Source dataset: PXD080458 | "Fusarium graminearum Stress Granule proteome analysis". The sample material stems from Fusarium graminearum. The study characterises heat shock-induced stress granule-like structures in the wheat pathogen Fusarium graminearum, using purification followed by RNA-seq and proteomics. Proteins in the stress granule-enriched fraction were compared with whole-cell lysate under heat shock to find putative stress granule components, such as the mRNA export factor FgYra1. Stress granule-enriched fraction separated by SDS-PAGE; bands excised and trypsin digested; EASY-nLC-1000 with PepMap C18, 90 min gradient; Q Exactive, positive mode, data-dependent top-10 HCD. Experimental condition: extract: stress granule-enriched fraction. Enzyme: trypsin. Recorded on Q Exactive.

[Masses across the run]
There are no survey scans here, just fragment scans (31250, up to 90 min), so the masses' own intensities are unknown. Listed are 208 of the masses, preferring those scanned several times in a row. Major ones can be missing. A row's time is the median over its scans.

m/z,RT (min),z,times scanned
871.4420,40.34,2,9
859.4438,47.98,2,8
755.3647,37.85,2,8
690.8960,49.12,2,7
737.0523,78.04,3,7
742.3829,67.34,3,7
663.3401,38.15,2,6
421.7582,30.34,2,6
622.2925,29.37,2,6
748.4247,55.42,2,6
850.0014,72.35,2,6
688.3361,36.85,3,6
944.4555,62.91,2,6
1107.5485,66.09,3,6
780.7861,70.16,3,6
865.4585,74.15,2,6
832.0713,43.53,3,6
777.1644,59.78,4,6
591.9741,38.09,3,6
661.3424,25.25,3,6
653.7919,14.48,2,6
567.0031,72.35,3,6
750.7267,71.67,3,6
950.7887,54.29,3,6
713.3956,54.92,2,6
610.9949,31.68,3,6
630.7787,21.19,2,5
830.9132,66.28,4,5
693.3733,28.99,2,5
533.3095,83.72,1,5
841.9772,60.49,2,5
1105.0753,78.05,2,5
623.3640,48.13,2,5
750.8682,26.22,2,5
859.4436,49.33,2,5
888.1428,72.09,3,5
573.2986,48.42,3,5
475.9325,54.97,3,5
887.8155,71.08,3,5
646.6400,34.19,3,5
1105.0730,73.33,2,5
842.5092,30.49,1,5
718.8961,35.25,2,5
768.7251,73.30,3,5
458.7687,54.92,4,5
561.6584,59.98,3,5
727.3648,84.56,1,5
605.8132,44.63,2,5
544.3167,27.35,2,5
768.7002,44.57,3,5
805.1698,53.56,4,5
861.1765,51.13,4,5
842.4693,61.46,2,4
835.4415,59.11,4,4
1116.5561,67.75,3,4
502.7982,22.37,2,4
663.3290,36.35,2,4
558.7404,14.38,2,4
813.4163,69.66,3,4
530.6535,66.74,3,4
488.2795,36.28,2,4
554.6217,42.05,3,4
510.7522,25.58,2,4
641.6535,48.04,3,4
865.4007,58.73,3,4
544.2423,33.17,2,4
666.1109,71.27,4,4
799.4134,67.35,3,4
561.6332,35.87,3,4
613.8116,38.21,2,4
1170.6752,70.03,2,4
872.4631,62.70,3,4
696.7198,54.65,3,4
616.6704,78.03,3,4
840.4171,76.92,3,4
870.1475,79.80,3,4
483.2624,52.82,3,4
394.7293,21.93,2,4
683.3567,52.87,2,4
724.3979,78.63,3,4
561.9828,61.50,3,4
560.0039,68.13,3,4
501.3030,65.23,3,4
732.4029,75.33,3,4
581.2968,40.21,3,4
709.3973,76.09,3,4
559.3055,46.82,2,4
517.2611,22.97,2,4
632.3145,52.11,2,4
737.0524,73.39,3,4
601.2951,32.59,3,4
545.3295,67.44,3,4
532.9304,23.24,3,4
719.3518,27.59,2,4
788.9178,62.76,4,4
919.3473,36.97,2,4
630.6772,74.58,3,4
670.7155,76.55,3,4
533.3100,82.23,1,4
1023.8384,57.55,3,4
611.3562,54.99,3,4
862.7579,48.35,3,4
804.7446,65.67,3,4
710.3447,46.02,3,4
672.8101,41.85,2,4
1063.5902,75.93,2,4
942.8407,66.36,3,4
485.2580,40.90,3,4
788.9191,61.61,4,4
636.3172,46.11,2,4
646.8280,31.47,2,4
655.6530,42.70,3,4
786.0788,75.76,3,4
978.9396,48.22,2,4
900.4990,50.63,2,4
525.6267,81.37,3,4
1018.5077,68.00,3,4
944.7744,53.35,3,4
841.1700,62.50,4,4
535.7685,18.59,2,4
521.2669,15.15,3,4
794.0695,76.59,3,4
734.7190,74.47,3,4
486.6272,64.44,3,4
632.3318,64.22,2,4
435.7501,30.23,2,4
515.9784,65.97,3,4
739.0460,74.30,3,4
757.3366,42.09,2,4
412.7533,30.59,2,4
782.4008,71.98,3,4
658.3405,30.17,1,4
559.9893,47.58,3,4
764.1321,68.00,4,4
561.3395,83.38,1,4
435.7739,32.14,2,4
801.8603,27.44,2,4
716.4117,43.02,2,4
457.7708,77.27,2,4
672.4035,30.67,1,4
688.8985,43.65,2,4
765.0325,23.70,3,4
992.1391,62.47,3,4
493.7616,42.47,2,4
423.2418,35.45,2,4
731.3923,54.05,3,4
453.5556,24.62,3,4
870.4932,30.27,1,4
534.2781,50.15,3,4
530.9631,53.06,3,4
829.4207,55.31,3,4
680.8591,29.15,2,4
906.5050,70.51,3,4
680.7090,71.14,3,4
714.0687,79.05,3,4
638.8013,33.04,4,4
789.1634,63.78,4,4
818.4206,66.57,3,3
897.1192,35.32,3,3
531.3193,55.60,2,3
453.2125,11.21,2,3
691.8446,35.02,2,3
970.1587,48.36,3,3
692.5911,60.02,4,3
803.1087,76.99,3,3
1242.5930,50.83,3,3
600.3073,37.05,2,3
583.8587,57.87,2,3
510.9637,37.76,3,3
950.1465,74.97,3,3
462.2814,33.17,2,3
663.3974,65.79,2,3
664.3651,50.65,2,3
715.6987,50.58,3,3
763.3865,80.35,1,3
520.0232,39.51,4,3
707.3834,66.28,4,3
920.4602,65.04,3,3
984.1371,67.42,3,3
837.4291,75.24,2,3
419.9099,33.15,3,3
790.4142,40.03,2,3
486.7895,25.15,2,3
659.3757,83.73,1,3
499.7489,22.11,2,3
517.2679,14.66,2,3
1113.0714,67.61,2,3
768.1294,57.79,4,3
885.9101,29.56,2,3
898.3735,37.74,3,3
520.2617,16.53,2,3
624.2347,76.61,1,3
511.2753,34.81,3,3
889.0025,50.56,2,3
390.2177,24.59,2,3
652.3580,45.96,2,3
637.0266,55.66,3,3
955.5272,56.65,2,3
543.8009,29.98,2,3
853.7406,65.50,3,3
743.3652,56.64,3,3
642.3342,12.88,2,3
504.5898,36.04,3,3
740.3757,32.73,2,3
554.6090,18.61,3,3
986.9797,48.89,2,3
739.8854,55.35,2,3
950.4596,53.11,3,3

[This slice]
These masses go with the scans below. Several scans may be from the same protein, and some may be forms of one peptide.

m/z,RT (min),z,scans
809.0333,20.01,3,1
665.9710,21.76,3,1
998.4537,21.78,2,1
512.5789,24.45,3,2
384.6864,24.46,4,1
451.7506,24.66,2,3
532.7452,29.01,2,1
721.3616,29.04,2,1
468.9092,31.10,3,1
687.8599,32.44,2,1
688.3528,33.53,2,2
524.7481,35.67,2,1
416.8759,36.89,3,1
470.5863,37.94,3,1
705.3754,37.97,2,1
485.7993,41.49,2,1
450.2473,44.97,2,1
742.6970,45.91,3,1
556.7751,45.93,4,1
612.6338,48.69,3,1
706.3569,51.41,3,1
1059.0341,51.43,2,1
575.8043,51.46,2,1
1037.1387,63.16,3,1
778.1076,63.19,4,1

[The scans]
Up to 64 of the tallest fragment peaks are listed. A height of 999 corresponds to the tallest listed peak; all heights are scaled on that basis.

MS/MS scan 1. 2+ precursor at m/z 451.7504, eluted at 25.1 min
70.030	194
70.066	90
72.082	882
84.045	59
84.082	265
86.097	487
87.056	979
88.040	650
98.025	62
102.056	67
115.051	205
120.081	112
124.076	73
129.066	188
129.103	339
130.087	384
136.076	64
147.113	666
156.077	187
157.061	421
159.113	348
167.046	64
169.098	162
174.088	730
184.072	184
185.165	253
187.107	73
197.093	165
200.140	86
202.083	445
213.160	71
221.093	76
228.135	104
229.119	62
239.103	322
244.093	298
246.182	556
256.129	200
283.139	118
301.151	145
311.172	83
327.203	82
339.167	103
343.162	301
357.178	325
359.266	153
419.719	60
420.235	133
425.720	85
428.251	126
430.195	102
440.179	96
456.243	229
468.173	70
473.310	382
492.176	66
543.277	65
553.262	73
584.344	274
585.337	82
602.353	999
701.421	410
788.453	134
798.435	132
Assignments: 602.353 is y5, 87.056 is a1, 72.082 is imm(V), 174.088 is a2, 147.113 is y1, 246.182 is y2, 86.097 is imm(L/I), 202.083 is b2, 701.421 is y6, 130.087 is y1-NH3, 473.310 is y4, 159.113 is int(SV-CO), 129.103 is y1-H2O, 357.178 is int(ENI), 343.162 is int(VEN), 244.093 is int(EN), 584.344 is y5-H2O, 84.082 is imm(K-NH3), 185.165 is int(IV-CO), 456.243 is int(VENI), 184.072 is b2-H2O, 169.098 is int(SV-H2O), 359.266 is y3, 301.151 is b3, 788.453 is y7, 283.139 is b3-H2O, 228.135 is int(NI), 339.167 is int(ENI-H2O), 430.195 is b4, 200.140 is int(NI-CO), 327.203 is int(NIV), 187.107 is int(SV), 213.160 is int(IV), 102.056 is imm(E), 229.119 is int(VE), 84.045 is imm(E-H2O)
Shortlist: {"NSVENIVK": "99%"}
Protein: Eukaryotic translation initiation factor 4E type 3 (FUG_LOCUS122233, A0A2H3HRQ1, Gibberella zeae)

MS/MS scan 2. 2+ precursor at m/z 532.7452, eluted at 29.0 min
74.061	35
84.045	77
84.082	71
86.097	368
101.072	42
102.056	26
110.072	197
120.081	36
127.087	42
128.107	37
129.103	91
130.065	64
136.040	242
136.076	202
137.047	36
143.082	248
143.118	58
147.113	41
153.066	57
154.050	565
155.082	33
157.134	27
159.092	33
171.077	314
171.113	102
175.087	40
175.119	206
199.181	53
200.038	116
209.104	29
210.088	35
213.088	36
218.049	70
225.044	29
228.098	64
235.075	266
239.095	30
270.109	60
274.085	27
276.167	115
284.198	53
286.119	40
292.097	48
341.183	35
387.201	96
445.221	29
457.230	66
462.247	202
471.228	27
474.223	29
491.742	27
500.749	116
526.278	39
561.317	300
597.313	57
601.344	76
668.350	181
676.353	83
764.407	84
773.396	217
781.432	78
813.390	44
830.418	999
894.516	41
Assignments: 830.418 is y7, 171.077 is b2-CH4SO, 561.317 is y4, 235.075 is b2, 773.396 is y6, 175.119 is y1, 462.247 is y3, 500.749 is precursor-CH4SO++, 276.167 is y2, 387.201 is y6++, 228.098 is b3-CH4SO, 270.109 is int(GPD), 292.097 is b3, 813.390 is y7-NH3, 74.061 is imm(T), 159.092 is imm(W), 445.221 is y3-NH3, 274.085 is b3-H2O
Shortlist: {"SM(+15.99)GPDVWTR": "99%"}
Protein: Eukaryotic translation initiation factor 4E type 3 (FUG_LOCUS122233, A0A2H3HRQ1, Gibberella zeae)

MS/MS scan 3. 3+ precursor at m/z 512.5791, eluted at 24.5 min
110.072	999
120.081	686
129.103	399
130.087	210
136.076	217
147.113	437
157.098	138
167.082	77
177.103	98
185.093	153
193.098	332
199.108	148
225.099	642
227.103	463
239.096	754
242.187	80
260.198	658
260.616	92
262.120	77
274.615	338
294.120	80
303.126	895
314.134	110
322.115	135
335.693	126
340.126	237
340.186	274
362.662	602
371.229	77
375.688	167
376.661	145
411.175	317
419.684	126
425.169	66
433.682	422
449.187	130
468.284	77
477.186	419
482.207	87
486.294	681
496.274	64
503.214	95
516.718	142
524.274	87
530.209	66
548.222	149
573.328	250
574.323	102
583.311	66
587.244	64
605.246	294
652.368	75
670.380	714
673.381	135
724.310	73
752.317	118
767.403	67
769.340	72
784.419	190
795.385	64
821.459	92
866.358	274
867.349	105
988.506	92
Assignments: 110.072 is imm(H), 303.126 is b6++, 239.096 is b4++, 670.380 is y6, 120.081 is imm(F), 486.294 is y4, 260.198 is y2, 225.099 is b2, 227.103 is int(PE), 147.113 is y1, 433.682 is b8++, 477.186 is b4, 129.103 is y1-H2O, 274.615 is b5++, 605.246 is b6, 866.358 is b8, 340.186 is int(PEL), 573.328 is y5, 340.126 is b3, 130.087 is y1-NH3, 784.419 is y7, 185.093 is int(PS), 548.222 is b5, 199.108 is int(PE-CO), 376.661 is b7++, 516.718 is b10-H2O++, 157.098 is int(PS-CO), 322.115 is b3-H2O, 449.187 is a4, 335.693 is y6++, 752.317 is b7, 314.134 is int(SPE), 988.506 is y9, 482.207 is b9++, 524.274 is int(PSPEL), 294.120 is b6-H2O++, 242.187 is y2-H2O, 262.120 is int(FN), 371.229 is y3-H2O, 167.082 is int(PS-H2O), 468.284 is y4-H2O, 652.368 is y6-H2O, 767.403 is y7-NH3, 530.209 is b5-H2O, 425.169 is b8-NH3++
Shortlist: {"HSDHAGFNPSPELK": "99%"}
Protein: Eukaryotic translation initiation factor 4E type 3 (FUG_LOCUS122233, A0A2H3HRQ1, Gibberella zeae)

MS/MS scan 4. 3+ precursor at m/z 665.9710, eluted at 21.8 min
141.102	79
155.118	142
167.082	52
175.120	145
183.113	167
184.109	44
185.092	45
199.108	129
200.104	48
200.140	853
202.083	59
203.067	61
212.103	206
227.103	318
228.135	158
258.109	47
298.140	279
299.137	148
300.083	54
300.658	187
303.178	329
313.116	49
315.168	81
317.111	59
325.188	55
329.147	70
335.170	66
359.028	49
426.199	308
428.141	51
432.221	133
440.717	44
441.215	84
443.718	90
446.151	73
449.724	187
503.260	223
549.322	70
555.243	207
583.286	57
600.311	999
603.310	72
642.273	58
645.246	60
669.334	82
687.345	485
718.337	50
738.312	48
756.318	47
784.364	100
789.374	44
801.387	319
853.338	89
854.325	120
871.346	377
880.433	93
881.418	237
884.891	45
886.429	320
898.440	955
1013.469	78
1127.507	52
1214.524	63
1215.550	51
Assignments: 600.311 is y5, 898.440 is y8, 200.140 is a2, 687.345 is y6, 303.178 is y2, 801.387 is y7, 227.103 is int(PE), 426.199 is int(PEAQ), 298.140 is int(PEA), 881.418 is y8-NH3, 503.260 is y4, 555.243 is int(PEAQE), 212.103 is int(PN), 449.724 is y8++, 300.658 is y5++, 228.135 is b2, 299.137 is int(PNS), 175.120 is y1, 432.221 is y3, 199.108 is int(PE-CO), 784.364 is y7-NH3, 880.433 is y8-H2O, 441.215 is y8-NH3++, 669.334 is y6-H2O, 1013.469 is y9, 446.151 is int(ESND), 329.147 is int(EAQ), 335.170 is y6-H2O++, 317.111 is int(SND), 202.083 is int(SN), 642.273 is int(PEAQES), 583.286 is y5-NH3, 325.188 is b3, 167.082 is int(SP-H2O), 1127.507 is y10, 200.104 is int(AQ), 258.109 is int(QE), 884.891 is y16++, 185.092 is int(SP), 440.717 is y8-H2O++, 184.109 is int(PN-CO)
Shortlist: {"NLPEAQESNDPNSPAEQR": "99%"}
Protein: Eukaryotic translation initiation factor 4E type 3 (FUG_LOCUS122233, A0A2H3HRQ1, Gibberella zeae)

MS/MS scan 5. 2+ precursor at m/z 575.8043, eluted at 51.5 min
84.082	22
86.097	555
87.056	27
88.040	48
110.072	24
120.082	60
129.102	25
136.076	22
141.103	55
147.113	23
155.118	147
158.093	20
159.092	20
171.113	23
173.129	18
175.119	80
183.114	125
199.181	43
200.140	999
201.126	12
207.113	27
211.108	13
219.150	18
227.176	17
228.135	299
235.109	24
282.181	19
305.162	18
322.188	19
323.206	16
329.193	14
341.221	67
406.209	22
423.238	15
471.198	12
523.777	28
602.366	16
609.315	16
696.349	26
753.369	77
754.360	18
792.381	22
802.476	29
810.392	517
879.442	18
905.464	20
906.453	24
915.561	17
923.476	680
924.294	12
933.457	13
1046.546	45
Assignments: 200.140 is a2, 923.476 is y8, 86.097 is imm(L/I), 810.392 is y7, 228.135 is b2, 175.119 is y1, 753.369 is y6, 341.221 is b3, 120.082 is imm(F), 199.181 is int(IL-CO), 87.056 is a1, 696.349 is y5, 906.453 is y8-NH3, 171.113 is int(LG), 406.209 is y3-NH3, 792.381 is y7-H2O, 159.092 is imm(W), 158.093 is y1-NH3, 905.464 is y8-H2O, 322.188 is y2, 305.162 is y2-NH3, 227.176 is int(IL), 323.206 is b3-H2O, 609.315 is y4, 423.238 is y3, 211.108 is b2-NH3
Shortlist: {"NILGGSWTFR": "99%"}
Protein: Eukaryotic translation initiation factor 4E type 3 (FUG_LOCUS122233, A0A2H3HRQ1, Gibberella zeae)

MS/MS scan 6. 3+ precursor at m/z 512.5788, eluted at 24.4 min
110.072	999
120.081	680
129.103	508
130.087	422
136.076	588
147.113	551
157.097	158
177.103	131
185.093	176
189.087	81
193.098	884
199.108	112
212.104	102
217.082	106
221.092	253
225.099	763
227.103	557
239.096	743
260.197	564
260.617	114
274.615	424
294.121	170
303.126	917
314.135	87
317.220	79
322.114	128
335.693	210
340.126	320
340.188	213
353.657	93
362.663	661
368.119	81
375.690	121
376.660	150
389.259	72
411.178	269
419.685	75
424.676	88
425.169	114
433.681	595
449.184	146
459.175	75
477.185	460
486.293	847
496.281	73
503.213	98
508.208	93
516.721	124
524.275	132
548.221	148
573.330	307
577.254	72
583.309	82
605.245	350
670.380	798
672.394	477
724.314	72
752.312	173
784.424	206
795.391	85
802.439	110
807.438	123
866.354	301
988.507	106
Same precursor as scan 3 and at about the same time. The peaks in common include that scan's y1, y2, y4, y5, y6, y6++, y7 and y9.
Assignments: 110.072 is imm(H), 303.126 is b6++, 486.293 is y4, 670.380 is y6, 225.099 is b2, 239.096 is b4++, 120.081 is imm(F), 433.681 is b8++, 260.197 is y2, 227.103 is int(PE), 147.113 is y1, 129.103 is y1-H2O, 477.185 is b4, 274.615 is b5++, 130.087 is y1-NH3, 605.245 is b6, 340.126 is b3, 573.330 is y5, 866.354 is b8, 340.188 is int(PEL), 335.693 is y6++, 784.424 is y7, 185.093 is int(PS), 752.312 is b7, 294.121 is b6-H2O++, 157.097 is int(PS-CO), 376.660 is b7++, 548.221 is b5, 524.275 is int(PSPEL), 322.114 is b3-H2O, 516.721 is b10-H2O++, 425.169 is b8-NH3++, 199.108 is int(PE-CO), 988.507 is y9, 212.104 is int(NP), 424.676 is b8-H2O++, 314.135 is int(SPE), 459.175 is b4-H2O, 724.314 is a7
Shortlist: {"HSDHAGFNPSPELK": "99%"}
Protein: Eukaryotic translation initiation factor 4E type 3 (FUG_LOCUS122233, A0A2H3HRQ1, Gibberella zeae)

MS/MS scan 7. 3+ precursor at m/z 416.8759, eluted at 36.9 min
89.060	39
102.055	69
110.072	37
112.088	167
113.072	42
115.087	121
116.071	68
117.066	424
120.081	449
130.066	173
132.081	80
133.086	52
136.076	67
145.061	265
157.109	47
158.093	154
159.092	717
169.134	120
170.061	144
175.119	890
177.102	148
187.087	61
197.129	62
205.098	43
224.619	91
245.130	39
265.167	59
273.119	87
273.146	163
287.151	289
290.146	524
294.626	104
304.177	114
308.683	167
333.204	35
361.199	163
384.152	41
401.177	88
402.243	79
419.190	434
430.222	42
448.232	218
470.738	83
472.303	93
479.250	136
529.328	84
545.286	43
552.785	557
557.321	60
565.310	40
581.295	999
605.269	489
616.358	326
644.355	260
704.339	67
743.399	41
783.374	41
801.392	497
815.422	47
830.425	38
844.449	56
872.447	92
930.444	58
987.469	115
Assignments: 581.295 is y9++, 175.119 is y1, 159.092 is imm(W), 552.785 is y8++, 290.146 is y2, 801.392 is y6, 605.269 is y4, 120.081 is imm(F), 419.190 is y3, 117.066 is a2, 616.358 is a6, 145.061 is b2, 644.355 is b6, 448.232 is b4, 112.088 is imm(R-NH3), 273.146 is b5++, 361.199 is int(GFR), 158.093 is y1-NH3, 177.102 is int(GF-CO), 479.250 is y7++, 169.134 is int(PV-CO), 304.177 is int(FR), 294.626 is y4-NH3++, 224.619 is b4++, 401.177 is y3-H2O, 273.119 is y2-NH3, 470.738 is y7-NH3++, 102.055 is imm(E), 704.339 is y5, 197.129 is int(PV), 157.109 is y1-H2O, 545.286 is b5, 205.098 is int(GF), 430.222 is b4-H2O, 783.374 is y6-H2O, 830.425 is b7
Shortlist: {"SGFRPVWEDR": "99%"}
Protein: Eukaryotic translation initiation factor 4E type 3 (FUG_LOCUS122233, A0A2H3HRQ1, Gibberella zeae)

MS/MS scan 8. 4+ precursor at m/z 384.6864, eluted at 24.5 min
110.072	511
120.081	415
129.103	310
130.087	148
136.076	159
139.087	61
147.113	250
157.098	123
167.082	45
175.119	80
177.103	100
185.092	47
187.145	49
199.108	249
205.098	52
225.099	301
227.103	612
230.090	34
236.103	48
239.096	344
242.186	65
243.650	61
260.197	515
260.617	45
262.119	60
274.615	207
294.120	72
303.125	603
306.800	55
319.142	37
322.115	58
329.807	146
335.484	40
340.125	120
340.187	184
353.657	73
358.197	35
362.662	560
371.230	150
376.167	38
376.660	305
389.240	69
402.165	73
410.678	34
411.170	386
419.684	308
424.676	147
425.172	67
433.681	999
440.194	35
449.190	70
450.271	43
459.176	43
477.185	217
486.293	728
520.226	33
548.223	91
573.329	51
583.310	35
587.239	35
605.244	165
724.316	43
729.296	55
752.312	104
The same neutral mass as scan 3, in a different charge state and at about the same time. Shared peaks include scan 3's b6++, b7, b7++, b8++, y1, y2, y4 and y5.
Assignments: 433.681 is b8++, 486.293 is y4, 227.103 is int(PE), 303.125 is b6++, 260.197 is y2, 110.072 is imm(H), 120.081 is imm(F), 239.096 is b4++, 129.103 is y1-H2O, 376.660 is b7++, 225.099 is b2, 147.113 is y1, 199.108 is int(PE-CO), 477.185 is b4, 274.615 is b5++, 340.187 is int(PEL), 605.244 is b6, 371.230 is y3-H2O, 130.087 is y1-NH3, 424.676 is b8-H2O++, 157.098 is int(PS-CO), 340.125 is b3, 752.312 is b7, 177.103 is int(GF-CO), 548.223 is b5, 294.120 is b6-H2O++, 449.190 is a4, 389.240 is y3, 425.172 is b8-NH3++, 242.186 is y2-H2O, 243.650 is y4++, 262.119 is int(FN), 322.115 is b3-H2O, 205.098 is int(GF), 573.329 is y5, 185.092 is int(PS), 167.082 is int(PS-H2O), 724.316 is a7, 459.176 is b4-H2O, 319.142 is int(GFN), 587.239 is b6-H2O, 230.090 is b4-H2O++, 520.226 is a5
Shortlist: {"HSDHAGFNPSPELK": "99%"}
Protein: Eukaryotic translation initiation factor 4E type 3 (FUG_LOCUS122233, A0A2H3HRQ1, Gibberella zeae)

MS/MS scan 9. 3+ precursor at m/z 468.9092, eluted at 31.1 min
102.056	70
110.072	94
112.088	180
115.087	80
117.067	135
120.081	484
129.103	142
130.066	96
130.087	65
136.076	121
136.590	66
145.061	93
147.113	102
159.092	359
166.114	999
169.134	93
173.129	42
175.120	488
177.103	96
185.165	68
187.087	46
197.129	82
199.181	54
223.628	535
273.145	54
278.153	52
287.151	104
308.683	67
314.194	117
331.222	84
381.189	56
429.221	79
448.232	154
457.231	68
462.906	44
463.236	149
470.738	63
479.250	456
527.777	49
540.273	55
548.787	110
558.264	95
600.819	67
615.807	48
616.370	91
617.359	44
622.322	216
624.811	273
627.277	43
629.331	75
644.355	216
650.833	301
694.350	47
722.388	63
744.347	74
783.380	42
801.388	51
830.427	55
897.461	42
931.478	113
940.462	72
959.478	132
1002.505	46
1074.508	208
Compared with scan 7, the neutral mass is about 156.10 Da heavier. Recurring here: that scan's b2, b4, b5++, b6, b7 and y1.
Assignments: 166.114 is y2++, 223.628 is y3++, 175.120 is y1, 120.081 is imm(F), 479.250 is y7++, 159.092 is imm(W), 650.833 is y10-NH3++, 622.322 is y9-NH3++, 644.355 is b6, 1074.508 is b9, 112.088 is imm(R-NH3), 448.232 is b4, 463.236 is precursor-NH3+++, 117.067 is a2, 959.478 is b8, 314.194 is y2-NH3, 931.478 is a8, 548.787 is y8-NH3++, 558.264 is y4-NH3, 145.061 is b2, 169.134 is int(PV-CO), 331.222 is y2, 197.129 is int(PV), 429.221 is y3-NH3, 744.347 is y5-NH3, 940.462 is y7-NH3, 102.056 is imm(E), 470.738 is y7-NH3++, 381.189 is y5++, 830.427 is b7, 273.145 is b5++, 615.807 is b10++, 462.906 is precursor-H2O+++, 627.277 is int(PVWED), 783.380 is int(PVWEDR)
Shortlist: {"SGFRPVWEDRR": "99%"}
Protein: Eukaryotic translation initiation factor 4E type 3 (FUG_LOCUS122233, A0A2H3HRQ1, Gibberella zeae)

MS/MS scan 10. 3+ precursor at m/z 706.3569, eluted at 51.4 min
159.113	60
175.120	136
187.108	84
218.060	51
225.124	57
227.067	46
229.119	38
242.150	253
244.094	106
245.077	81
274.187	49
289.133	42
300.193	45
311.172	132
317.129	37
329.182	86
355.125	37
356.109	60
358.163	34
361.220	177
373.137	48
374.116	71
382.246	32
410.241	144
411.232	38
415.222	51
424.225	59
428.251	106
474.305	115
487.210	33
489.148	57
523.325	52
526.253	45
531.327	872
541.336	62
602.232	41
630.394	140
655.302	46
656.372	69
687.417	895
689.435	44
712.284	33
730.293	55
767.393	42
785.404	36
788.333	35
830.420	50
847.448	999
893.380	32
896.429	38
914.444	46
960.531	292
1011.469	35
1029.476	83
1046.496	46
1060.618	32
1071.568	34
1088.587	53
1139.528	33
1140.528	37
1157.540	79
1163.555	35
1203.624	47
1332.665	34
Assignments: 847.448 is y8, 687.417 is y7, 531.327 is y5, 960.531 is y9, 242.150 is b2, 361.220 is y3, 410.241 is b4-H2O, 630.394 is y6, 175.120 is y1, 311.172 is b3-H2O, 474.305 is y4, 244.094 is int(DQ), 428.251 is b4, 329.182 is b3, 187.108 is int(SV), 1029.476 is b9, 245.077 is int(DE), 1157.540 is b10, 541.336 is b5, 159.113 is int(SV-CO), 424.225 is y8++, 489.148 is int(DEED), 225.124 is b2-NH3, 1088.587 is y10, 523.325 is b5-H2O, 218.060 is int(C(+57.02)G), 415.222 is y8-H2O++, 830.420 is y8-NH3, 274.187 is y2, 373.137 is int(EDQ), 1203.624 is y11, 914.444 is b8, 227.067 is int(DE-H2O), 300.193 is int(SVL), 767.393 is b7-H2O, 229.119 is int(LD), 355.125 is int(EDQ-H2O), 1140.528 is b10-H2O 13C, 317.129 is int(C(+57.02)GV), 785.404 is b7, 1011.469 is b9-H2O, 1071.568 is y10-NH3, 358.163 is int(LDE), 1332.665 is y12, 1139.528 is b10-H2O
Shortlist: {"LQSVLDEEDQLC(+57.02)GVGLSVR": "99%"}
Protein: Eukaryotic translation initiation factor 4E type 3 (FUG_LOCUS122233, A0A2H3HRQ1, Gibberella zeae)

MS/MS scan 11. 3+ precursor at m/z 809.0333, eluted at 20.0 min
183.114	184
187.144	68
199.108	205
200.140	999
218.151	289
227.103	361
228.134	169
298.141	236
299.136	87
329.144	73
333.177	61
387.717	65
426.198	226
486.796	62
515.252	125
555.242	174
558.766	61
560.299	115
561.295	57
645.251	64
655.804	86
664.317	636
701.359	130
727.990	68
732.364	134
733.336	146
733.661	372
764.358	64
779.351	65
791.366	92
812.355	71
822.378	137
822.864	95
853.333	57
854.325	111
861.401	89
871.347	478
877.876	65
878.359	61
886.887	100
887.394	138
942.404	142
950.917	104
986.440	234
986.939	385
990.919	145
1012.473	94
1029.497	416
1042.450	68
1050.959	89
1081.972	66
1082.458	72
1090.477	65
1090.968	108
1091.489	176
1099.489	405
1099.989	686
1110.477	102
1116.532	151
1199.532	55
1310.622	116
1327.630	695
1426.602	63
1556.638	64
Relative to scan 4, this peptide measures about 429.19 Da heavier. The peaks in common include scan 4's b2. Shifted by that mass, divided by the ion's charge: that scan's y2 to 732.364 (y6 here), y3 to 861.401 (y7 here), y5 to 1029.497 (y9 here), y5++ to 515.252 (y9++ here), y6 to 1116.532 (y10 here).
Assignments: 200.140 is a2, 1327.630 is y12, 1099.989 is y20++ 13C, 664.317 is y12++, 1029.497 is y9, 1099.489 is y20++, 986.939 is y18++ 13C, 227.103 is int(PE), 218.151 is y2, 298.141 is int(PEA), 986.440 is y18++, 426.198 is int(PEAQ), 199.108 is int(PE-CO), 555.242 is int(PEAQE), 228.134 is b2, 1116.532 is y10, 942.404 is y17-NH3++, 887.394 is y16++ 13C, 822.378 is y15++, 732.364 is y6, 515.252 is y9++, 1090.968 is y20-NH3++, 950.917 is y17++, 886.887 is y16++, 1012.473 is y9-NH3, 861.401 is y7, 1050.959 is y19++, 299.136 is int(PNS), 655.804 is y12-NH3++, 329.144 is int(EAQ), 1042.450 is y19-NH3++, 1090.477 is y20-H2O++, 877.876 is y16-H2O++, 764.358 is b7-H2O, 558.766 is y10++, 333.177 is y3
Shortlist: {"NLPEAQESNDPNSPAEQRDDAK": "99%"}
Protein: Eukaryotic translation initiation factor 4E type 3 (FUG_LOCUS122233, A0A2H3HRQ1, Gibberella zeae)

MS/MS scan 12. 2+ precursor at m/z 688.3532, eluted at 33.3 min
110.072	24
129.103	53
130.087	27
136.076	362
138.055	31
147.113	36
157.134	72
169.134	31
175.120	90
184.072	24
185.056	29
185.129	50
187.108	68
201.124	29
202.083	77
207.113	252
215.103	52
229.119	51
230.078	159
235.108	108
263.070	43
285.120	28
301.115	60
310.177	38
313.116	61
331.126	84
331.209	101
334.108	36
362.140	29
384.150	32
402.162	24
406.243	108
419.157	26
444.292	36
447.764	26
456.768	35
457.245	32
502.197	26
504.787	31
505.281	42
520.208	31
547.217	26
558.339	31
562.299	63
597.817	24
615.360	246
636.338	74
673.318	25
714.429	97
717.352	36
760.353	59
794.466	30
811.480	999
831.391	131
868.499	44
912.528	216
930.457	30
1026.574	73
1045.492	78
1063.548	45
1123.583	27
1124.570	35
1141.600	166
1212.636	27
Assignments: 811.480 is y8, 136.076 is imm(Y), 207.113 is a2, 615.360 is y6, 912.528 is y9, 1141.600 is y11, 230.078 is int(N(+0.98)N), 235.108 is b2, 406.243 is y8++, 331.209 is y3, 714.429 is y7, 175.120 is y1, 331.126 is int(N(+0.98)NT), 1045.492 is b10, 202.083 is int(N(+0.98)N-CO), 1026.574 is y10, 562.299 is y11-H2O++, 313.116 is int(N(+0.98)NT-H2O), 301.115 is int(AN(+0.98)N), 505.281 is y10-NH3++, 444.292 is y4, 456.768 is y9++, 1124.570 is y11-NH3, 504.787 is y10-H2O++, 558.339 is y5, 1123.583 is y11-H2O, 1212.636 is y12, 447.764 is y9-H2O++, 547.217 is b5-H2O, 402.162 is int(AN(+0.98)NT), 597.817 is y12-H2O++
Shortlist: {"YAN(+0.98)NTPVGNIGVR": "95%"}
Protein: Eukaryotic translation initiation factor 4E type 3 (FUG_LOCUS122233, A0A2H3HRQ1, Gibberella zeae)

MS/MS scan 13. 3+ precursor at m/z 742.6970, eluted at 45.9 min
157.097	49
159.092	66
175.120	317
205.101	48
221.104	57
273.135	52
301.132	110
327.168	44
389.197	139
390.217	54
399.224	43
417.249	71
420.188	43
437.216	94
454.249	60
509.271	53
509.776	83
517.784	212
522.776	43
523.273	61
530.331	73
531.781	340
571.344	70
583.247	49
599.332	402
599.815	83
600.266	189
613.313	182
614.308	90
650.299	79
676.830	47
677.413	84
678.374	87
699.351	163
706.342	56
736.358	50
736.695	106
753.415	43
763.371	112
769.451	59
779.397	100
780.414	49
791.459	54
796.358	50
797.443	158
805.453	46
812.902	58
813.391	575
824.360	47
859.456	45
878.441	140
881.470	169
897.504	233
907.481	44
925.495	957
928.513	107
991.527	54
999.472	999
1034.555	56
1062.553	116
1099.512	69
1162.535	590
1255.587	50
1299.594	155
Assignments: 999.472 is y7, 925.495 is b8, 1162.535 is y8, 813.391 is y6, 599.332 is b5, 531.781 is b9++, 175.120 is y1, 897.504 is a8, 613.313 is b10++, 699.351 is y5, 797.443 is b7, 1299.594 is y9, 389.197 is b3, 1062.553 is b9, 763.371 is b12++, 301.132 is int(HY), 736.695 is precursor-NH3+++ 13C, 437.216 is y3, 678.374 is b6-H2O, 650.299 is y9++, 571.344 is a5, 159.092 is imm(W), 523.273 is b9-NH3++, 454.249 is b8-H2O++, 812.902 is b13++, 1034.555 is a9, 390.217 is b7-H2O++, 273.135 is int(HY-CO), 796.358 is y6-NH3, 736.358 is precursor-NH3+++, 780.414 is b7-NH3, 583.247 is y4-NH3, 205.101 is a2, 907.481 is b8-H2O, 327.168 is int(PTQ), 420.188 is y3-NH3, 522.776 is b9-H2O++, 399.224 is b7++
Shortlist: {"TMRPLPTQHYWNVYFDR selected as M+2": "99%"}
Protein: Eukaryotic translation initiation factor 4E type 3 (FUG_LOCUS122233, A0A2H3HRQ1, Gibberella zeae)

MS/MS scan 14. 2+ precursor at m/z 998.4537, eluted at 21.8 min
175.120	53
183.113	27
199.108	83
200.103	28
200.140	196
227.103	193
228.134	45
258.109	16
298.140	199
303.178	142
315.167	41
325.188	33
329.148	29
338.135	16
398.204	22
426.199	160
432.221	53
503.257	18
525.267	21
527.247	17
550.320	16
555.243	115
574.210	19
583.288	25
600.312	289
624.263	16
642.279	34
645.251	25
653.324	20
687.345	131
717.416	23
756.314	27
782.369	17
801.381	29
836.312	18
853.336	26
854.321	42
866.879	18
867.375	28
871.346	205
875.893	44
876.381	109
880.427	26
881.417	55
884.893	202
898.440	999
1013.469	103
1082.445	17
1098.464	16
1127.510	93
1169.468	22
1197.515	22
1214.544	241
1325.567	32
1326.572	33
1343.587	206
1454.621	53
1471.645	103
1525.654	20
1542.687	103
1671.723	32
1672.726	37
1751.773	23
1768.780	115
The same neutral mass as scan 4, at another charge and at about the same time. Recurring here: scan 4's y4, y5, y6, y7, y8, y9, y10 and y16++.
Assignments: 898.440 is y8, 600.312 is y5, 1214.544 is y11, 1343.587 is y12, 884.893 is y16++, 298.140 is int(PEA), 200.140 is a2, 227.103 is int(PE), 426.199 is int(PEAQ), 303.178 is y2, 687.345 is y6, 555.243 is int(PEAQE), 1768.780 is y16, 876.381 is y16-NH3++, 1013.469 is y9, 1542.687 is y14, 1471.645 is y13, 1127.510 is y10, 199.108 is int(PE-CO), 881.417 is y8-NH3, 175.120 is y1, 1454.621 is y13-NH3, 432.221 is y3, 228.134 is b2, 875.893 is y16-H2O++, 1672.726 is y15 13C, 642.279 is int(PEAQES), 325.188 is b3, 1326.572 is y12-H2O 13C, 1671.723 is y15, 1325.567 is y12-H2O, 329.148 is int(EAQ), 801.381 is y7, 200.103 is int(AQ), 880.427 is y8-H2O, 583.288 is y5-NH3, 1197.515 is y11-NH3, 525.267 is b5, 653.324 is b6, 1525.654 is y14-NH3, 503.257 is y4, 782.369 is b7, 1098.464 is b10, 258.109 is int(QE)
Shortlist: {"NLPEAQESNDPNSPAEQR": "99%"}
Protein: Eukaryotic translation initiation factor 4E type 3 (FUG_LOCUS122233, A0A2H3HRQ1, Gibberella zeae)

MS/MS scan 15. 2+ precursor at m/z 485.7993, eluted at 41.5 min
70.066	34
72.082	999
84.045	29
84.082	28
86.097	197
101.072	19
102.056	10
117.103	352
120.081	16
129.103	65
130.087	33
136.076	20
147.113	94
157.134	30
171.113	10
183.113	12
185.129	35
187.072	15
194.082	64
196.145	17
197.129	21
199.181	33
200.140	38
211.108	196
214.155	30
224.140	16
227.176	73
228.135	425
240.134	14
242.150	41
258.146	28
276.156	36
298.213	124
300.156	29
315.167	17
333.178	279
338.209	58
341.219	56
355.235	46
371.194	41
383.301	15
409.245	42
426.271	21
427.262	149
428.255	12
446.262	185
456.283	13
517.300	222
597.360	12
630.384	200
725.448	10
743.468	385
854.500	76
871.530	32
Assignments: 72.082 is imm(V), 228.135 is b2, 743.468 is y7, 333.178 is y3, 517.300 is y5, 630.384 is y6, 86.097 is imm(L/I), 211.108 is b2-NH3, 446.262 is y4, 427.262 is y8-H2O++, 298.213 is int(LLA), 147.113 is y1, 854.500 is y8-NH3, 227.176 is int(LL), 129.103 is y1-H2O, 341.219 is b3, 355.235 is int(QLL), 371.194 is int(AIGE), 242.150 is int(QL), 200.140 is a2, 276.156 is y2, 185.129 is int(LA), 130.087 is y1-NH3, 199.181 is int(LL-CO), 871.530 is y8, 157.134 is int(LA-CO), 214.155 is int(QL-CO), 300.156 is int(IGE), 84.045 is imm(E-H2O), 84.082 is imm(K-NH3), 258.146 is y2-H2O, 426.271 is int(QLLA), 101.072 is imm(Q), 315.167 is y3-H2O, 187.072 is int(GE), 428.255 is y4-H2O, 171.113 is int(IG), 102.056 is imm(E)
Shortlist: {"VQLLAIGEK": "99%"}
Protein: Eukaryotic translation initiation factor 4E type 3 (FUG_LOCUS122233, A0A2H3HRQ1, Gibberella zeae)

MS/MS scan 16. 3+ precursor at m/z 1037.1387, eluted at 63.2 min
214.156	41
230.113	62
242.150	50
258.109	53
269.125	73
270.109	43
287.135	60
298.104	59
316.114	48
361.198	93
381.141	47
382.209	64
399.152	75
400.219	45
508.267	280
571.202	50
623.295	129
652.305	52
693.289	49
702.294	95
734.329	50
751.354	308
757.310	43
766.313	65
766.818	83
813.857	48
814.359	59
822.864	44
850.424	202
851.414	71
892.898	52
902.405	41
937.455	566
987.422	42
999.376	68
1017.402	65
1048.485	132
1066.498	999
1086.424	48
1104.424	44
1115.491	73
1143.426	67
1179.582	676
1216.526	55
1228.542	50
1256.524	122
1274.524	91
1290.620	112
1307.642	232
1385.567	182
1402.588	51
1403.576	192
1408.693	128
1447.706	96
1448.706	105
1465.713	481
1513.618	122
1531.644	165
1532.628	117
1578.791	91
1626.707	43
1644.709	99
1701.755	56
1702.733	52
Assignments: 1066.498 is y8, 1179.582 is y9, 937.455 is y7, 1465.713 is y12, 751.354 is y5, 508.267 is y3, 1307.642 is y10, 850.424 is y6, 1403.576 is b13, 1385.567 is b13-H2O, 1531.644 is b14, 1048.485 is y8-H2O, 623.295 is y4, 1408.693 is y11, 1256.524 is b12-H2O, 1513.618 is b14-H2O, 1290.620 is y10-NH3, 1448.706 is y12-H2O 13C, 1644.709 is b15, 1447.706 is y12-H2O, 702.294 is b13++, 361.198 is y2, 1274.524 is b12, 1578.791 is y13, 766.818 is b14++ 13C, 399.152 is b4-H2O, 269.125 is int(GTQ-H2O), 999.376 is b9-H2O, 1143.426 is b11-H2O, 1017.402 is b9, 766.313 is b14++, 230.113 is int(TQ), 287.135 is int(GTQ), 814.359 is b15-NH3++, 298.104 is b3-H2O, 1701.755 is b16, 258.109 is int(EQ), 892.898 is b17-H2O++, 734.329 is y5-NH3, 571.202 is b6-H2O, 242.150 is int(QL), 693.289 is b13-H2O++, 1086.424 is b10-H2O, 813.857 is b15-H2O++, 316.114 is b3, 400.219 is int(QLGT), 822.864 is b15++, 1104.424 is b10, 757.310 is b14-H2O++, 1626.707 is b15-H2O, 214.156 is int(QL-CO)
Shortlist: {"EGETGDQYHSGLEQLGTQIESVQDFWR": "99%"}
Protein: Eukaryotic translation initiation factor 4E type 3 (FUG_LOCUS122233, A0A2H3HRQ1, Gibberella zeae)

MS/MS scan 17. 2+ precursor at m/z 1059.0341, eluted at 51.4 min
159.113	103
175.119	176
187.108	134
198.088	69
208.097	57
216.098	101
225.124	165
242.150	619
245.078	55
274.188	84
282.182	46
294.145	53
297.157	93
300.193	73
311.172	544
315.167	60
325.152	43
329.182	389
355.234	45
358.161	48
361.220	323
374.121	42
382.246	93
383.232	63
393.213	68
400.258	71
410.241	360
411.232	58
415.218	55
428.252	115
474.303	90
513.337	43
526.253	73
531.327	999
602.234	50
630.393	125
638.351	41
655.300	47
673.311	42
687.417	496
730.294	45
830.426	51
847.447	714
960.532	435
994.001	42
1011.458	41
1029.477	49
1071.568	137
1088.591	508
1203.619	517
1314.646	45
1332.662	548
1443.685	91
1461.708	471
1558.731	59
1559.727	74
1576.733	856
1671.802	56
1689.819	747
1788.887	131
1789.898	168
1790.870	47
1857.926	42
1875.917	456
Same neutral mass as scan 10, at another charge and at about the same time. The peaks in common include that scan's y5, y6, y7, y8, y9, y10, y11 and y12.
Assignments: 531.327 is y5, 1576.733 is y14, 1689.819 is y15, 847.447 is y8, 242.150 is b2, 1332.662 is y12, 311.172 is b3-H2O, 1203.619 is y11, 1088.591 is y10, 687.417 is y7, 1461.708 is y13, 1875.917 is y17, 960.532 is y9, 329.182 is b3, 410.241 is b4-H2O, 361.220 is y3, 175.119 is y1, 1789.898 is y16 13C, 225.124 is b2-NH3, 1071.568 is y10-NH3, 187.108 is int(SV), 1788.887 is y16, 630.393 is y6, 428.252 is b4, 159.113 is int(SV-CO), 216.098 is int(QS), 297.157 is int(QSV-H2O), 1443.685 is y13-H2O, 474.303 is y4, 274.188 is y2, 1559.727 is y14-H2O 13C, 300.193 is int(SVL), 400.258 is a4, 198.088 is int(QS-H2O), 315.167 is int(QSV), 1558.731 is y14-H2O, 1671.802 is y15-H2O, 245.078 is int(DE), 415.218 is int(SVLD), 830.426 is y8-NH3, 1029.477 is b9, 358.161 is int(LDE), 282.182 is int(SVL-H2O), 1314.646 is y12-H2O, 374.121 is int(DEE), 638.351 is b6-H2O, 1011.458 is b9-H2O
Shortlist: {"LQSVLDEEDQLC(+57.02)GVGLSVR": "99%"}
Protein: Eukaryotic translation initiation factor 4E type 3 (FUG_LOCUS122233, A0A2H3HRQ1, Gibberella zeae)

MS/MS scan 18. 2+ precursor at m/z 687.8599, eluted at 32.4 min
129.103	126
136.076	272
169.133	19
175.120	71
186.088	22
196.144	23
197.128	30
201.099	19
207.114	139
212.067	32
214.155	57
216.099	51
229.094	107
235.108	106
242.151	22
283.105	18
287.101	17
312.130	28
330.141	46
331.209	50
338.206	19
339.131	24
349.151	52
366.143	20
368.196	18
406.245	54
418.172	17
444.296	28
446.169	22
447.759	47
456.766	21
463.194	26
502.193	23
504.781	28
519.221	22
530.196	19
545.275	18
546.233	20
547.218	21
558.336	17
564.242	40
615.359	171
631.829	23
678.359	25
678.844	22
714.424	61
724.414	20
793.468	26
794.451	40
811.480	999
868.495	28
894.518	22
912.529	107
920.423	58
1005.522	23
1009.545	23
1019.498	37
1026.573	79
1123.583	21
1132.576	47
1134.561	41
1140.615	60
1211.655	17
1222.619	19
Relative to scan 12, this peptide measures about 0.99 Da lighter. Shared peaks include that scan's y5, y6, y7, y8, y8++, y9, y9++ and y10. Moved by the same mass: scan 12's y11 to 1140.615, y12 to 1211.655.
Assignments: 811.480 is y8, 136.076 is imm(Y), 615.359 is y6, 207.114 is a2, 912.529 is y9, 229.094 is int(NN), 235.108 is b2, 1026.573 is y10, 175.120 is y1, 714.424 is y7, 1140.615 is y11, 406.245 is y8++, 349.151 is b3, 216.099 is int(NT), 331.209 is y3, 447.759 is y9-H2O++, 330.141 is int(NNT), 794.451 is y8-NH3, 564.242 is b5, 197.128 is int(PV), 444.296 is y4, 312.130 is int(NNT-H2O), 504.781 is y10-H2O++, 463.194 is b4, 1009.545 is y10-NH3, 894.518 is y9-H2O, 446.169 is b4-NH3, 186.088 is int(AN), 1123.583 is y11-NH3, 547.218 is b5-NH3, 456.766 is y9++, 546.233 is b5-H2O, 169.133 is int(PV-CO), 201.099 is int(NN-CO), 368.196 is int(PVGN), 1211.655 is y12, 558.336 is y5
Shortlist: {"YANNTPVGNIGVR": "99%"}
Protein: Eukaryotic translation initiation factor 4E type 3 (FUG_LOCUS122233, A0A2H3HRQ1, Gibberella zeae)

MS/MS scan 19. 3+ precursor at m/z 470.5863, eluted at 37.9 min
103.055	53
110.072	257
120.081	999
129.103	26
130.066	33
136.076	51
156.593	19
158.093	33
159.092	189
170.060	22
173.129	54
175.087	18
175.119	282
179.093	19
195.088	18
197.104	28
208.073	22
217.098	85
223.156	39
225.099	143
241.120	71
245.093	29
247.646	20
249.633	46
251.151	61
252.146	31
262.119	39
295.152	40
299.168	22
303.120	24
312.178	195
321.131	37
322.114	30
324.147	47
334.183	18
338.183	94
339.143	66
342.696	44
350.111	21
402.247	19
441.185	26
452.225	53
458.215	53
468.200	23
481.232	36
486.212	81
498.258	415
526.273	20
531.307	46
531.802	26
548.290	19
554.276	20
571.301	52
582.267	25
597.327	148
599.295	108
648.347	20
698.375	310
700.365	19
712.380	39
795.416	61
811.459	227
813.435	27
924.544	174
Assignments: 120.081 is imm(F), 498.258 is y3, 698.375 is y5, 175.119 is y1, 110.072 is imm(H), 811.459 is y6, 312.178 is y2, 159.092 is imm(W), 924.544 is y7, 597.327 is y4, 225.099 is int(SH), 599.295 is b5, 338.183 is int(SHL), 486.212 is b4, 241.120 is y3-NH3++, 339.143 is int(NSH), 795.416 is b7-H2O, 251.151 is int(HL), 452.225 is int(NSHL), 458.215 is a4, 571.301 is a5, 324.147 is int(WH), 249.633 is y3++, 531.307 is y8++, 295.152 is y2-NH3, 223.156 is int(HL-CO), 262.119 is b2, 712.380 is b6, 321.131 is int(NSH-H2O), 481.232 is y3-NH3, 158.093 is y1-NH3, 245.093 is b2-NH3, 197.104 is int(SH-CO), 813.435 is b7, 582.267 is b5-NH3, 468.200 is b4-H2O, 299.168 is y4++, 156.593 is y2++
Shortlist: {"FNSHLITVWHR": "99%"}
Protein: Eukaryotic translation initiation factor 4E type 3 (FUG_LOCUS122233, A0A2H3HRQ1, Gibberella zeae)

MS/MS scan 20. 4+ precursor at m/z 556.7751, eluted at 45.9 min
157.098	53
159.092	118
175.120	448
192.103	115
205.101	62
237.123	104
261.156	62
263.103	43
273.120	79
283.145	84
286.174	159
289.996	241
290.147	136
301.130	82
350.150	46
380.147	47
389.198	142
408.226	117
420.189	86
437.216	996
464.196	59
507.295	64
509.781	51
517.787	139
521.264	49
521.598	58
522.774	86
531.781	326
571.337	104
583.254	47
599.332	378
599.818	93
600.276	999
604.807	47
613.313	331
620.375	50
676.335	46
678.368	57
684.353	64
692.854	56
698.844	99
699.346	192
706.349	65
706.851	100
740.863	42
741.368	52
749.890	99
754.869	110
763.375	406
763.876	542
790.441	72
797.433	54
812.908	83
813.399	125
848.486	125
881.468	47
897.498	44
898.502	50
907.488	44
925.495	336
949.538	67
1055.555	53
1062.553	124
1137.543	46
Assignments: 600.276 is y4, 437.216 is y3, 763.876 is b12++ 13C, 175.120 is y1, 763.375 is b12++, 599.332 is b5, 925.495 is b8, 613.313 is b10++, 531.781 is b9++, 699.346 is y5, 389.198 is b3, 290.147 is y2, 813.399 is y6, 1062.553 is b9, 159.092 is imm(W), 571.337 is a5, 706.851 is b11++ 13C, 522.774 is b9-H2O++, 420.189 is y3-NH3, 812.908 is b13++, 301.130 is int(HY), 273.120 is y2-NH3, 706.349 is b11++, 205.101 is a2, 464.196 is int(YWN), 797.433 is b7, 898.502 is a8 13C, 583.254 is y4-NH3, 350.150 is int(YW), 897.498 is a8, 907.488 is b8-H2O, 263.103 is int(FD)
Shortlist: {"TMRPLPTQHYWNVYFDR": "99%"}
Protein: Eukaryotic translation initiation factor 4E type 3 (FUG_LOCUS122233, A0A2H3HRQ1, Gibberella zeae)
Likely co-fragmented peptide: YTDLIVFNK, charge 2, m/z 556.80; its peaks: 261.156 is y2, 380.147 is b3, 408.226 is y3, 507.295 is y4, 620.375 is y5, 848.486 is y7, 949.538 is y8

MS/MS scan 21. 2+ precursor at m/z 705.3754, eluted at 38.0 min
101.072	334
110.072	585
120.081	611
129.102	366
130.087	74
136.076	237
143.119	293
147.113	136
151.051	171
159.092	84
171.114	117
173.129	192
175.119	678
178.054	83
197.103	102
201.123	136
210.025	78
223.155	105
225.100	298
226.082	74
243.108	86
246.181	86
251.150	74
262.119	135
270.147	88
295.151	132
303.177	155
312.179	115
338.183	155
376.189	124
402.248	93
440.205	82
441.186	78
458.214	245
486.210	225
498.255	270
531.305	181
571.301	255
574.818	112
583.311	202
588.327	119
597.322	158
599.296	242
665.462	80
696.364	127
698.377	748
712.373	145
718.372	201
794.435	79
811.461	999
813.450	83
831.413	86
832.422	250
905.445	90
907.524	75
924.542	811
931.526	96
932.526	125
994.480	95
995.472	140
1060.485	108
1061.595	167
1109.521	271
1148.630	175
Same neutral mass as scan 19, in a different charge state and at about the same time. The peaks in common include scan 19's y1, y2, y3, y4, y5, y6, y7 and y8++.
Assignments: 811.461 is y6, 924.542 is y7, 698.377 is y5, 175.119 is y1, 120.081 is imm(F), 110.072 is imm(H), 225.100 is int(SH), 498.255 is y3, 571.301 is a5, 458.214 is a4, 599.296 is b5, 486.210 is b4, 173.129 is int(TV-CO), 531.305 is y8++, 1148.630 is y9, 1061.595 is y8, 597.322 is y4, 338.183 is int(SHL), 712.373 is b6, 201.123 is int(TV), 262.119 is b2, 295.151 is y2-NH3, 696.364 is precursor-H2O++, 312.179 is y2, 574.818 is y9++, 223.155 is int(HL-CO), 197.103 is int(SH-CO), 159.092 is imm(W), 794.435 is y6-NH3, 907.524 is y7-NH3, 251.150 is int(HL)
Shortlist: {"FNSHLITVWHR": "99%"}
Protein: Eukaryotic translation initiation factor 4E type 3 (FUG_LOCUS122233, A0A2H3HRQ1, Gibberella zeae)

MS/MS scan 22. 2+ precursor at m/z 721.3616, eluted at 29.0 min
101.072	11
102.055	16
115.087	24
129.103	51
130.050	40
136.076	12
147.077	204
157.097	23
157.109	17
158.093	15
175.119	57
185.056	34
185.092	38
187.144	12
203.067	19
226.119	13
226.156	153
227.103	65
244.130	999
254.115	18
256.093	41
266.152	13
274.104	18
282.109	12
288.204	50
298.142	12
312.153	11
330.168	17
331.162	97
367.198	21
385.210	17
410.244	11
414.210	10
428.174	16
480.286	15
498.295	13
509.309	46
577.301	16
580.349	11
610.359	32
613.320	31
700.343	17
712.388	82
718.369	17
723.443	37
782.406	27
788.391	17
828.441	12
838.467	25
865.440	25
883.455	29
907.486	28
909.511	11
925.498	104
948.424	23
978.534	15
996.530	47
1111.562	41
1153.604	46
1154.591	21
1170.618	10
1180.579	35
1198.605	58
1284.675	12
Assignments: 244.130 is y2, 147.077 is y1, 226.156 is int(PK), 331.162 is y3, 227.103 is y2-NH3, 1198.605 is b12, 996.530 is b10, 509.309 is int(PKPSV), 1111.562 is b11, 256.093 is b3-H2O, 130.050 is y1-NH3, 185.092 is int(PS), 1180.579 is b12-H2O, 185.056 is b2-H2O, 610.359 is int(PKPSVT), 613.320 is int(PSVTID), 883.455 is b9, 782.406 is b8, 865.440 is b9-H2O, 157.097 is int(PS-CO), 203.067 is b2, 274.104 is b3, 385.210 is int(PSVT), 330.168 is int(TID), 428.174 is y4-H2O, 978.534 is b10-H2O, 498.295 is int(PSVTI), 226.119 is y2-H2O, 101.072 is imm(Q), 312.153 is int(TID-H2O)
Shortlist: {"DSAPKPSVTIDSPQ": "99%"}
Protein: Eukaryotic translation initiation factor 4E type 3 (FUG_LOCUS122233, A0A2H3HRQ1, Gibberella zeae)

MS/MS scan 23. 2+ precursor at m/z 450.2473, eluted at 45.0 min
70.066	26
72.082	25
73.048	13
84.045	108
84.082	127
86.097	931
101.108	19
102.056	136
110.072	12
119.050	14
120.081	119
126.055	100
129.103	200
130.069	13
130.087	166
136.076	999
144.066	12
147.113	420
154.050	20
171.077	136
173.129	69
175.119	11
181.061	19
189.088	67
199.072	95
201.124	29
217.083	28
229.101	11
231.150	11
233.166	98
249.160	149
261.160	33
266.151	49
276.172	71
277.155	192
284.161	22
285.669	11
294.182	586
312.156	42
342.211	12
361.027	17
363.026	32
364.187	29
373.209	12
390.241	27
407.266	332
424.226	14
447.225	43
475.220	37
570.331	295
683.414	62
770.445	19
Assignments: 136.076 is imm(Y), 86.097 is imm(L/I), 294.182 is y2, 147.113 is y1, 407.266 is y3, 570.331 is y4, 129.103 is y1-H2O, 277.155 is y2-NH3, 130.087 is y1-NH3, 102.056 is a1, 84.082 is imm(K-NH3), 120.081 is imm(F), 84.045 is imm(E-H2O), 233.166 is int(LF-CO), 199.072 is b2-H2O, 276.172 is y2-H2O, 173.129 is int(SL-CO), 189.088 is a2, 683.414 is y5, 312.156 is b3-H2O, 475.220 is b4-H2O, 261.160 is int(LF), 201.124 is int(SL), 364.187 is int(SLY), 217.083 is b2, 390.241 is y3-NH3, 101.108 is imm(K), 770.445 is y6, 424.226 is int(YLF), 342.211 is y5++, 285.669 is y4++
Shortlist: {"ESLYLFK": "99%"}
Protein: Eukaryotic translation initiation factor 4E type 3 (FUG_LOCUS122233, A0A2H3HRQ1, Gibberella zeae)

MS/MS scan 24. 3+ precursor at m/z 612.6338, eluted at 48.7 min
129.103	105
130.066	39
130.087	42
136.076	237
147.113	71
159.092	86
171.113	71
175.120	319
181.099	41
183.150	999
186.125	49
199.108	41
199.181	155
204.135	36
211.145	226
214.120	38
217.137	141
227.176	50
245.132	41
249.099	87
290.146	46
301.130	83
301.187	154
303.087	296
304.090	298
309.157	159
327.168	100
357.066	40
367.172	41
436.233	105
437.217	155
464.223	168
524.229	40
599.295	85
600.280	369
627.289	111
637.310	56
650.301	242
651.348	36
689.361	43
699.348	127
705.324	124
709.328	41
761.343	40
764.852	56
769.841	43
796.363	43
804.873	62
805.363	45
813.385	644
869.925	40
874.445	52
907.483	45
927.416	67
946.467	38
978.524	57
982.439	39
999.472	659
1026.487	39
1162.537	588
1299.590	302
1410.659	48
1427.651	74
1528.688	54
Compared with scan 20, the neutral mass is about 388.19 Da lighter. Recurring here: scan 20's y1, y2, y3, y4, y5 and y6. Moved by the same mass: scan 20's b5 to 211.145 (b2 here).
Assignments: 183.150 is a2, 999.472 is y7, 813.385 is y6, 1162.537 is y8, 600.280 is y4, 175.120 is y1, 1299.590 is y9, 650.301 is y9++, 136.076 is imm(Y), 211.145 is b2, 309.157 is int(PTQ-H2O), 437.217 is y3, 699.348 is y5, 705.324 is y10-H2O++, 627.289 is int(PTQHY), 327.168 is int(PTQ), 159.092 is imm(W), 301.130 is int(HY), 1427.651 is y10, 171.113 is int(PT-CO), 804.873 is y12-NH3++, 764.852 is y11++, 1528.688 is y11, 186.125 is int(NV-CO), 290.146 is y2, 796.363 is y6-NH3, 181.099 is int(PT-H2O), 199.108 is int(PT), 367.172 is int(TQH), 869.925 is y13++, 982.439 is y7-NH3, 214.120 is int(NV)
Shortlist: {"PLPTQHYWNVYFDR": "99%"}
Protein: Eukaryotic translation initiation factor 4E type 3 (FUG_LOCUS122233, A0A2H3HRQ1, Gibberella zeae)

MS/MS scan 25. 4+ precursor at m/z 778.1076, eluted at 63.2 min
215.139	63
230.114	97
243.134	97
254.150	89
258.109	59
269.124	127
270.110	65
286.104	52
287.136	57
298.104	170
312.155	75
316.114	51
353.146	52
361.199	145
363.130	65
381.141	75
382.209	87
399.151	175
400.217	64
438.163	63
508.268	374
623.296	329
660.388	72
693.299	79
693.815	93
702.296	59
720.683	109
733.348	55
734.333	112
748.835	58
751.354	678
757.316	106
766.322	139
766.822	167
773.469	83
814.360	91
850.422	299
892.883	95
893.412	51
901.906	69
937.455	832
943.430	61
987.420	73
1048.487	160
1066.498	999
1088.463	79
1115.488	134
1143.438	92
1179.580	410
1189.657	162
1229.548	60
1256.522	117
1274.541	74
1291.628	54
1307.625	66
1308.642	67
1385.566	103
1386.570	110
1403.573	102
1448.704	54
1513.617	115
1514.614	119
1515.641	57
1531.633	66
Same neutral mass as scan 16, in a different charge state and at about the same time. Recurring here: that scan's y2, y3, y4, y5, y6, y7, y8 and y9.
Assignments: 1066.498 is y8, 937.455 is y7, 751.354 is y5, 1179.580 is y9, 508.268 is y3, 623.296 is y4, 850.422 is y6, 399.151 is b4-H2O, 298.104 is b3-H2O, 766.822 is b14++ 13C, 1048.487 is y8-H2O, 361.199 is y2, 766.322 is b14++, 269.124 is int(GTQ-H2O), 1514.614 is b14-NH3, 1256.522 is b12-H2O, 1513.617 is b14-H2O, 734.333 is y5-NH3, 1386.570 is b13-H2O 13C, 757.316 is b14-H2O++, 1385.566 is b13-H2O, 1403.573 is b13, 230.114 is int(TQ), 243.134 is int(LE), 1143.438 is b11-H2O, 312.155 is y4++, 1274.541 is b12, 1531.633 is b14, 400.217 is int(QLGT), 215.139 is int(LE-CO), 258.109 is int(EQ), 702.296 is b13++, 287.136 is int(GTQ), 316.114 is b3
Shortlist: {"EGETGDQYHSGLEQLGTQIESVQDFWR": "99%"}
Protein: Eukaryotic translation initiation factor 4E type 3 (FUG_LOCUS122233, A0A2H3HRQ1, Gibberella zeae)

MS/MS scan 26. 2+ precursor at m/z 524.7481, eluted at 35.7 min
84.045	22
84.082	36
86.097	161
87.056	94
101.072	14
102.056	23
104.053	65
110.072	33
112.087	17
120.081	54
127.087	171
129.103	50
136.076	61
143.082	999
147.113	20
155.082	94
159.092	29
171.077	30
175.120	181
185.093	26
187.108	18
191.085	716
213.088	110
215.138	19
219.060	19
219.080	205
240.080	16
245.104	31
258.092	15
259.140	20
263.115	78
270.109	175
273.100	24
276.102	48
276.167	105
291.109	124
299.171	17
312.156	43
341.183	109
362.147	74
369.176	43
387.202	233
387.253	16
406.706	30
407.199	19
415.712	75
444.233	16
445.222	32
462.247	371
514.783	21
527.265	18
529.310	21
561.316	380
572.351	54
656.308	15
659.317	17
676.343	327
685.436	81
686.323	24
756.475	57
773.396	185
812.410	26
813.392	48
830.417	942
Relative to scan 2, the neutral mass is about 15.99 Da lighter. Recurring here: that scan's y1, y2, y3, y4, y6, y6++ and y7. Moved by the same mass: scan 2's b2 to 219.080, b3 to 276.102.
Assignments: 830.417 is y7, 191.085 is a2, 561.316 is y4, 462.247 is y3, 676.343 is y5, 387.202 is y6++, 219.080 is b2, 773.396 is y6, 175.120 is y1, 270.109 is int(GPD), 127.087 is int(GP-CO), 213.088 is int(PD), 276.167 is y2, 155.082 is int(GP), 415.712 is y7++, 104.053 is imm(M), 276.102 is b3, 813.392 is y7-NH3, 312.156 is int(PDV), 369.176 is int(GPDV), 445.222 is y3-NH3, 406.706 is y7-H2O++, 159.092 is imm(W), 812.410 is y7-H2O, 185.093 is int(PD-CO), 259.140 is y2-NH3, 407.199 is y7-NH3++, 659.317 is y5-NH3, 112.087 is imm(R-NH3), 444.233 is y3-H2O, 258.092 is b3-H2O
Shortlist: {"SMGPDVWTR": "99%"}
Protein: Eukaryotic translation initiation factor 4E type 3 (FUG_LOCUS122233, A0A2H3HRQ1, Gibberella zeae)

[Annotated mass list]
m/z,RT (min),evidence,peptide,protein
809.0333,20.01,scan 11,NLPEAQESNDPNSPAEQRDDAK,Eukaryotic translation initiation factor 4E type 3 (A0A2H3HRQ1)
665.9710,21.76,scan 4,NLPEAQESNDPNSPAEQR,Eukaryotic translation initiation factor 4E type 3 (A0A2H3HRQ1)
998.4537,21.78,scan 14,NLPEAQESNDPNSPAEQR,Eukaryotic translation initiation factor 4E type 3 (A0A2H3HRQ1)
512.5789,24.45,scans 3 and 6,HSDHAGFNPSPELK,Eukaryotic translation initiation factor 4E type 3 (A0A2H3HRQ1)
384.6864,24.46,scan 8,HSDHAGFNPSPELK,Eukaryotic translation initiation factor 4E type 3 (A0A2H3HRQ1)
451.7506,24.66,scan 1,NSVENIVK,Eukaryotic translation initiation factor 4E type 3 (A0A2H3HRQ1)
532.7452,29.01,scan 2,SM(+15.99)GPDVWTR,Eukaryotic translation initiation factor 4E type 3 (A0A2H3HRQ1)
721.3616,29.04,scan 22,DSAPKPSVTIDSPQ,Eukaryotic translation initiation factor 4E type 3 (A0A2H3HRQ1)
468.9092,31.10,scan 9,SGFRPVWEDRR,Eukaryotic translation initiation factor 4E type 3 (A0A2H3HRQ1)
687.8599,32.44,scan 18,YANNTPVGNIGVR,Eukaryotic translation initiation factor 4E type 3 (A0A2H3HRQ1)
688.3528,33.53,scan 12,YAN(+0.98)NTPVGNIGVR,Eukaryotic translation initiation factor 4E type 3 (A0A2H3HRQ1)
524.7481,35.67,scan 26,SMGPDVWTR,Eukaryotic translation initiation factor 4E type 3 (A0A2H3HRQ1)
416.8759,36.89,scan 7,SGFRPVWEDR,Eukaryotic translation initiation factor 4E type 3 (A0A2H3HRQ1)
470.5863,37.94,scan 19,FNSHLITVWHR,Eukaryotic translation initiation factor 4E type 3 (A0A2H3HRQ1)
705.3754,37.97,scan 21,FNSHLITVWHR,Eukaryotic translation initiation factor 4E type 3 (A0A2H3HRQ1)
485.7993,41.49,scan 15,VQLLAIGEK,Eukaryotic translation initiation factor 4E type 3 (A0A2H3HRQ1)
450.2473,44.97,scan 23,ESLYLFK,Eukaryotic translation initiation factor 4E type 3 (A0A2H3HRQ1)
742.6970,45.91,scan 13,TMRPLPTQHYWNVYFDR selected as M+2,Eukaryotic translation initiation factor 4E type 3 (A0A2H3HRQ1)
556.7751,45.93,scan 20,TMRPLPTQHYWNVYFDR,Eukaryotic translation initiation factor 4E type 3 (A0A2H3HRQ1)
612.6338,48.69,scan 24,PLPTQHYWNVYFDR,Eukaryotic translation initiation factor 4E type 3 (A0A2H3HRQ1)
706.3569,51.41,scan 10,LQSVLDEEDQLC(+57.02)GVGLSVR,Eukaryotic translation initiation factor 4E type 3 (A0A2H3HRQ1)
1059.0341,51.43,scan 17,LQSVLDEEDQLC(+57.02)GVGLSVR,Eukaryotic translation initiation factor 4E type 3 (A0A2H3HRQ1)
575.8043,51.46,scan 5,NILGGSWTFR,Eukaryotic translation initiation factor 4E type 3 (A0A2H3HRQ1)
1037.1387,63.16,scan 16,EGETGDQYHSGLEQLGTQIESVQDFWR,Eukaryotic translation initiation factor 4E type 3 (A0A2H3HRQ1)
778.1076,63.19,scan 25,EGETGDQYHSGLEQLGTQIESVQDFWR,Eukaryotic translation initiation factor 4E type 3 (A0A2H3HRQ1)

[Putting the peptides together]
- Scans 1, 2, 3, 4, 5, 6, 7, 8, 9, 10, 11, 12, 13, 14, 15, 16, 17, 18, 19, 20, 21, 22, 23, 24, 25 and 26: 17 peptides of Eukaryotic translation initiation factor 4E type 3 (FUG_LOCUS122233, A0A2H3HRQ1, Gibberella zeae). These scans cover residues 11-32, 38-54, 58-125, 129-176, 182-189, 211-224 and 243-256 of its 256 residues.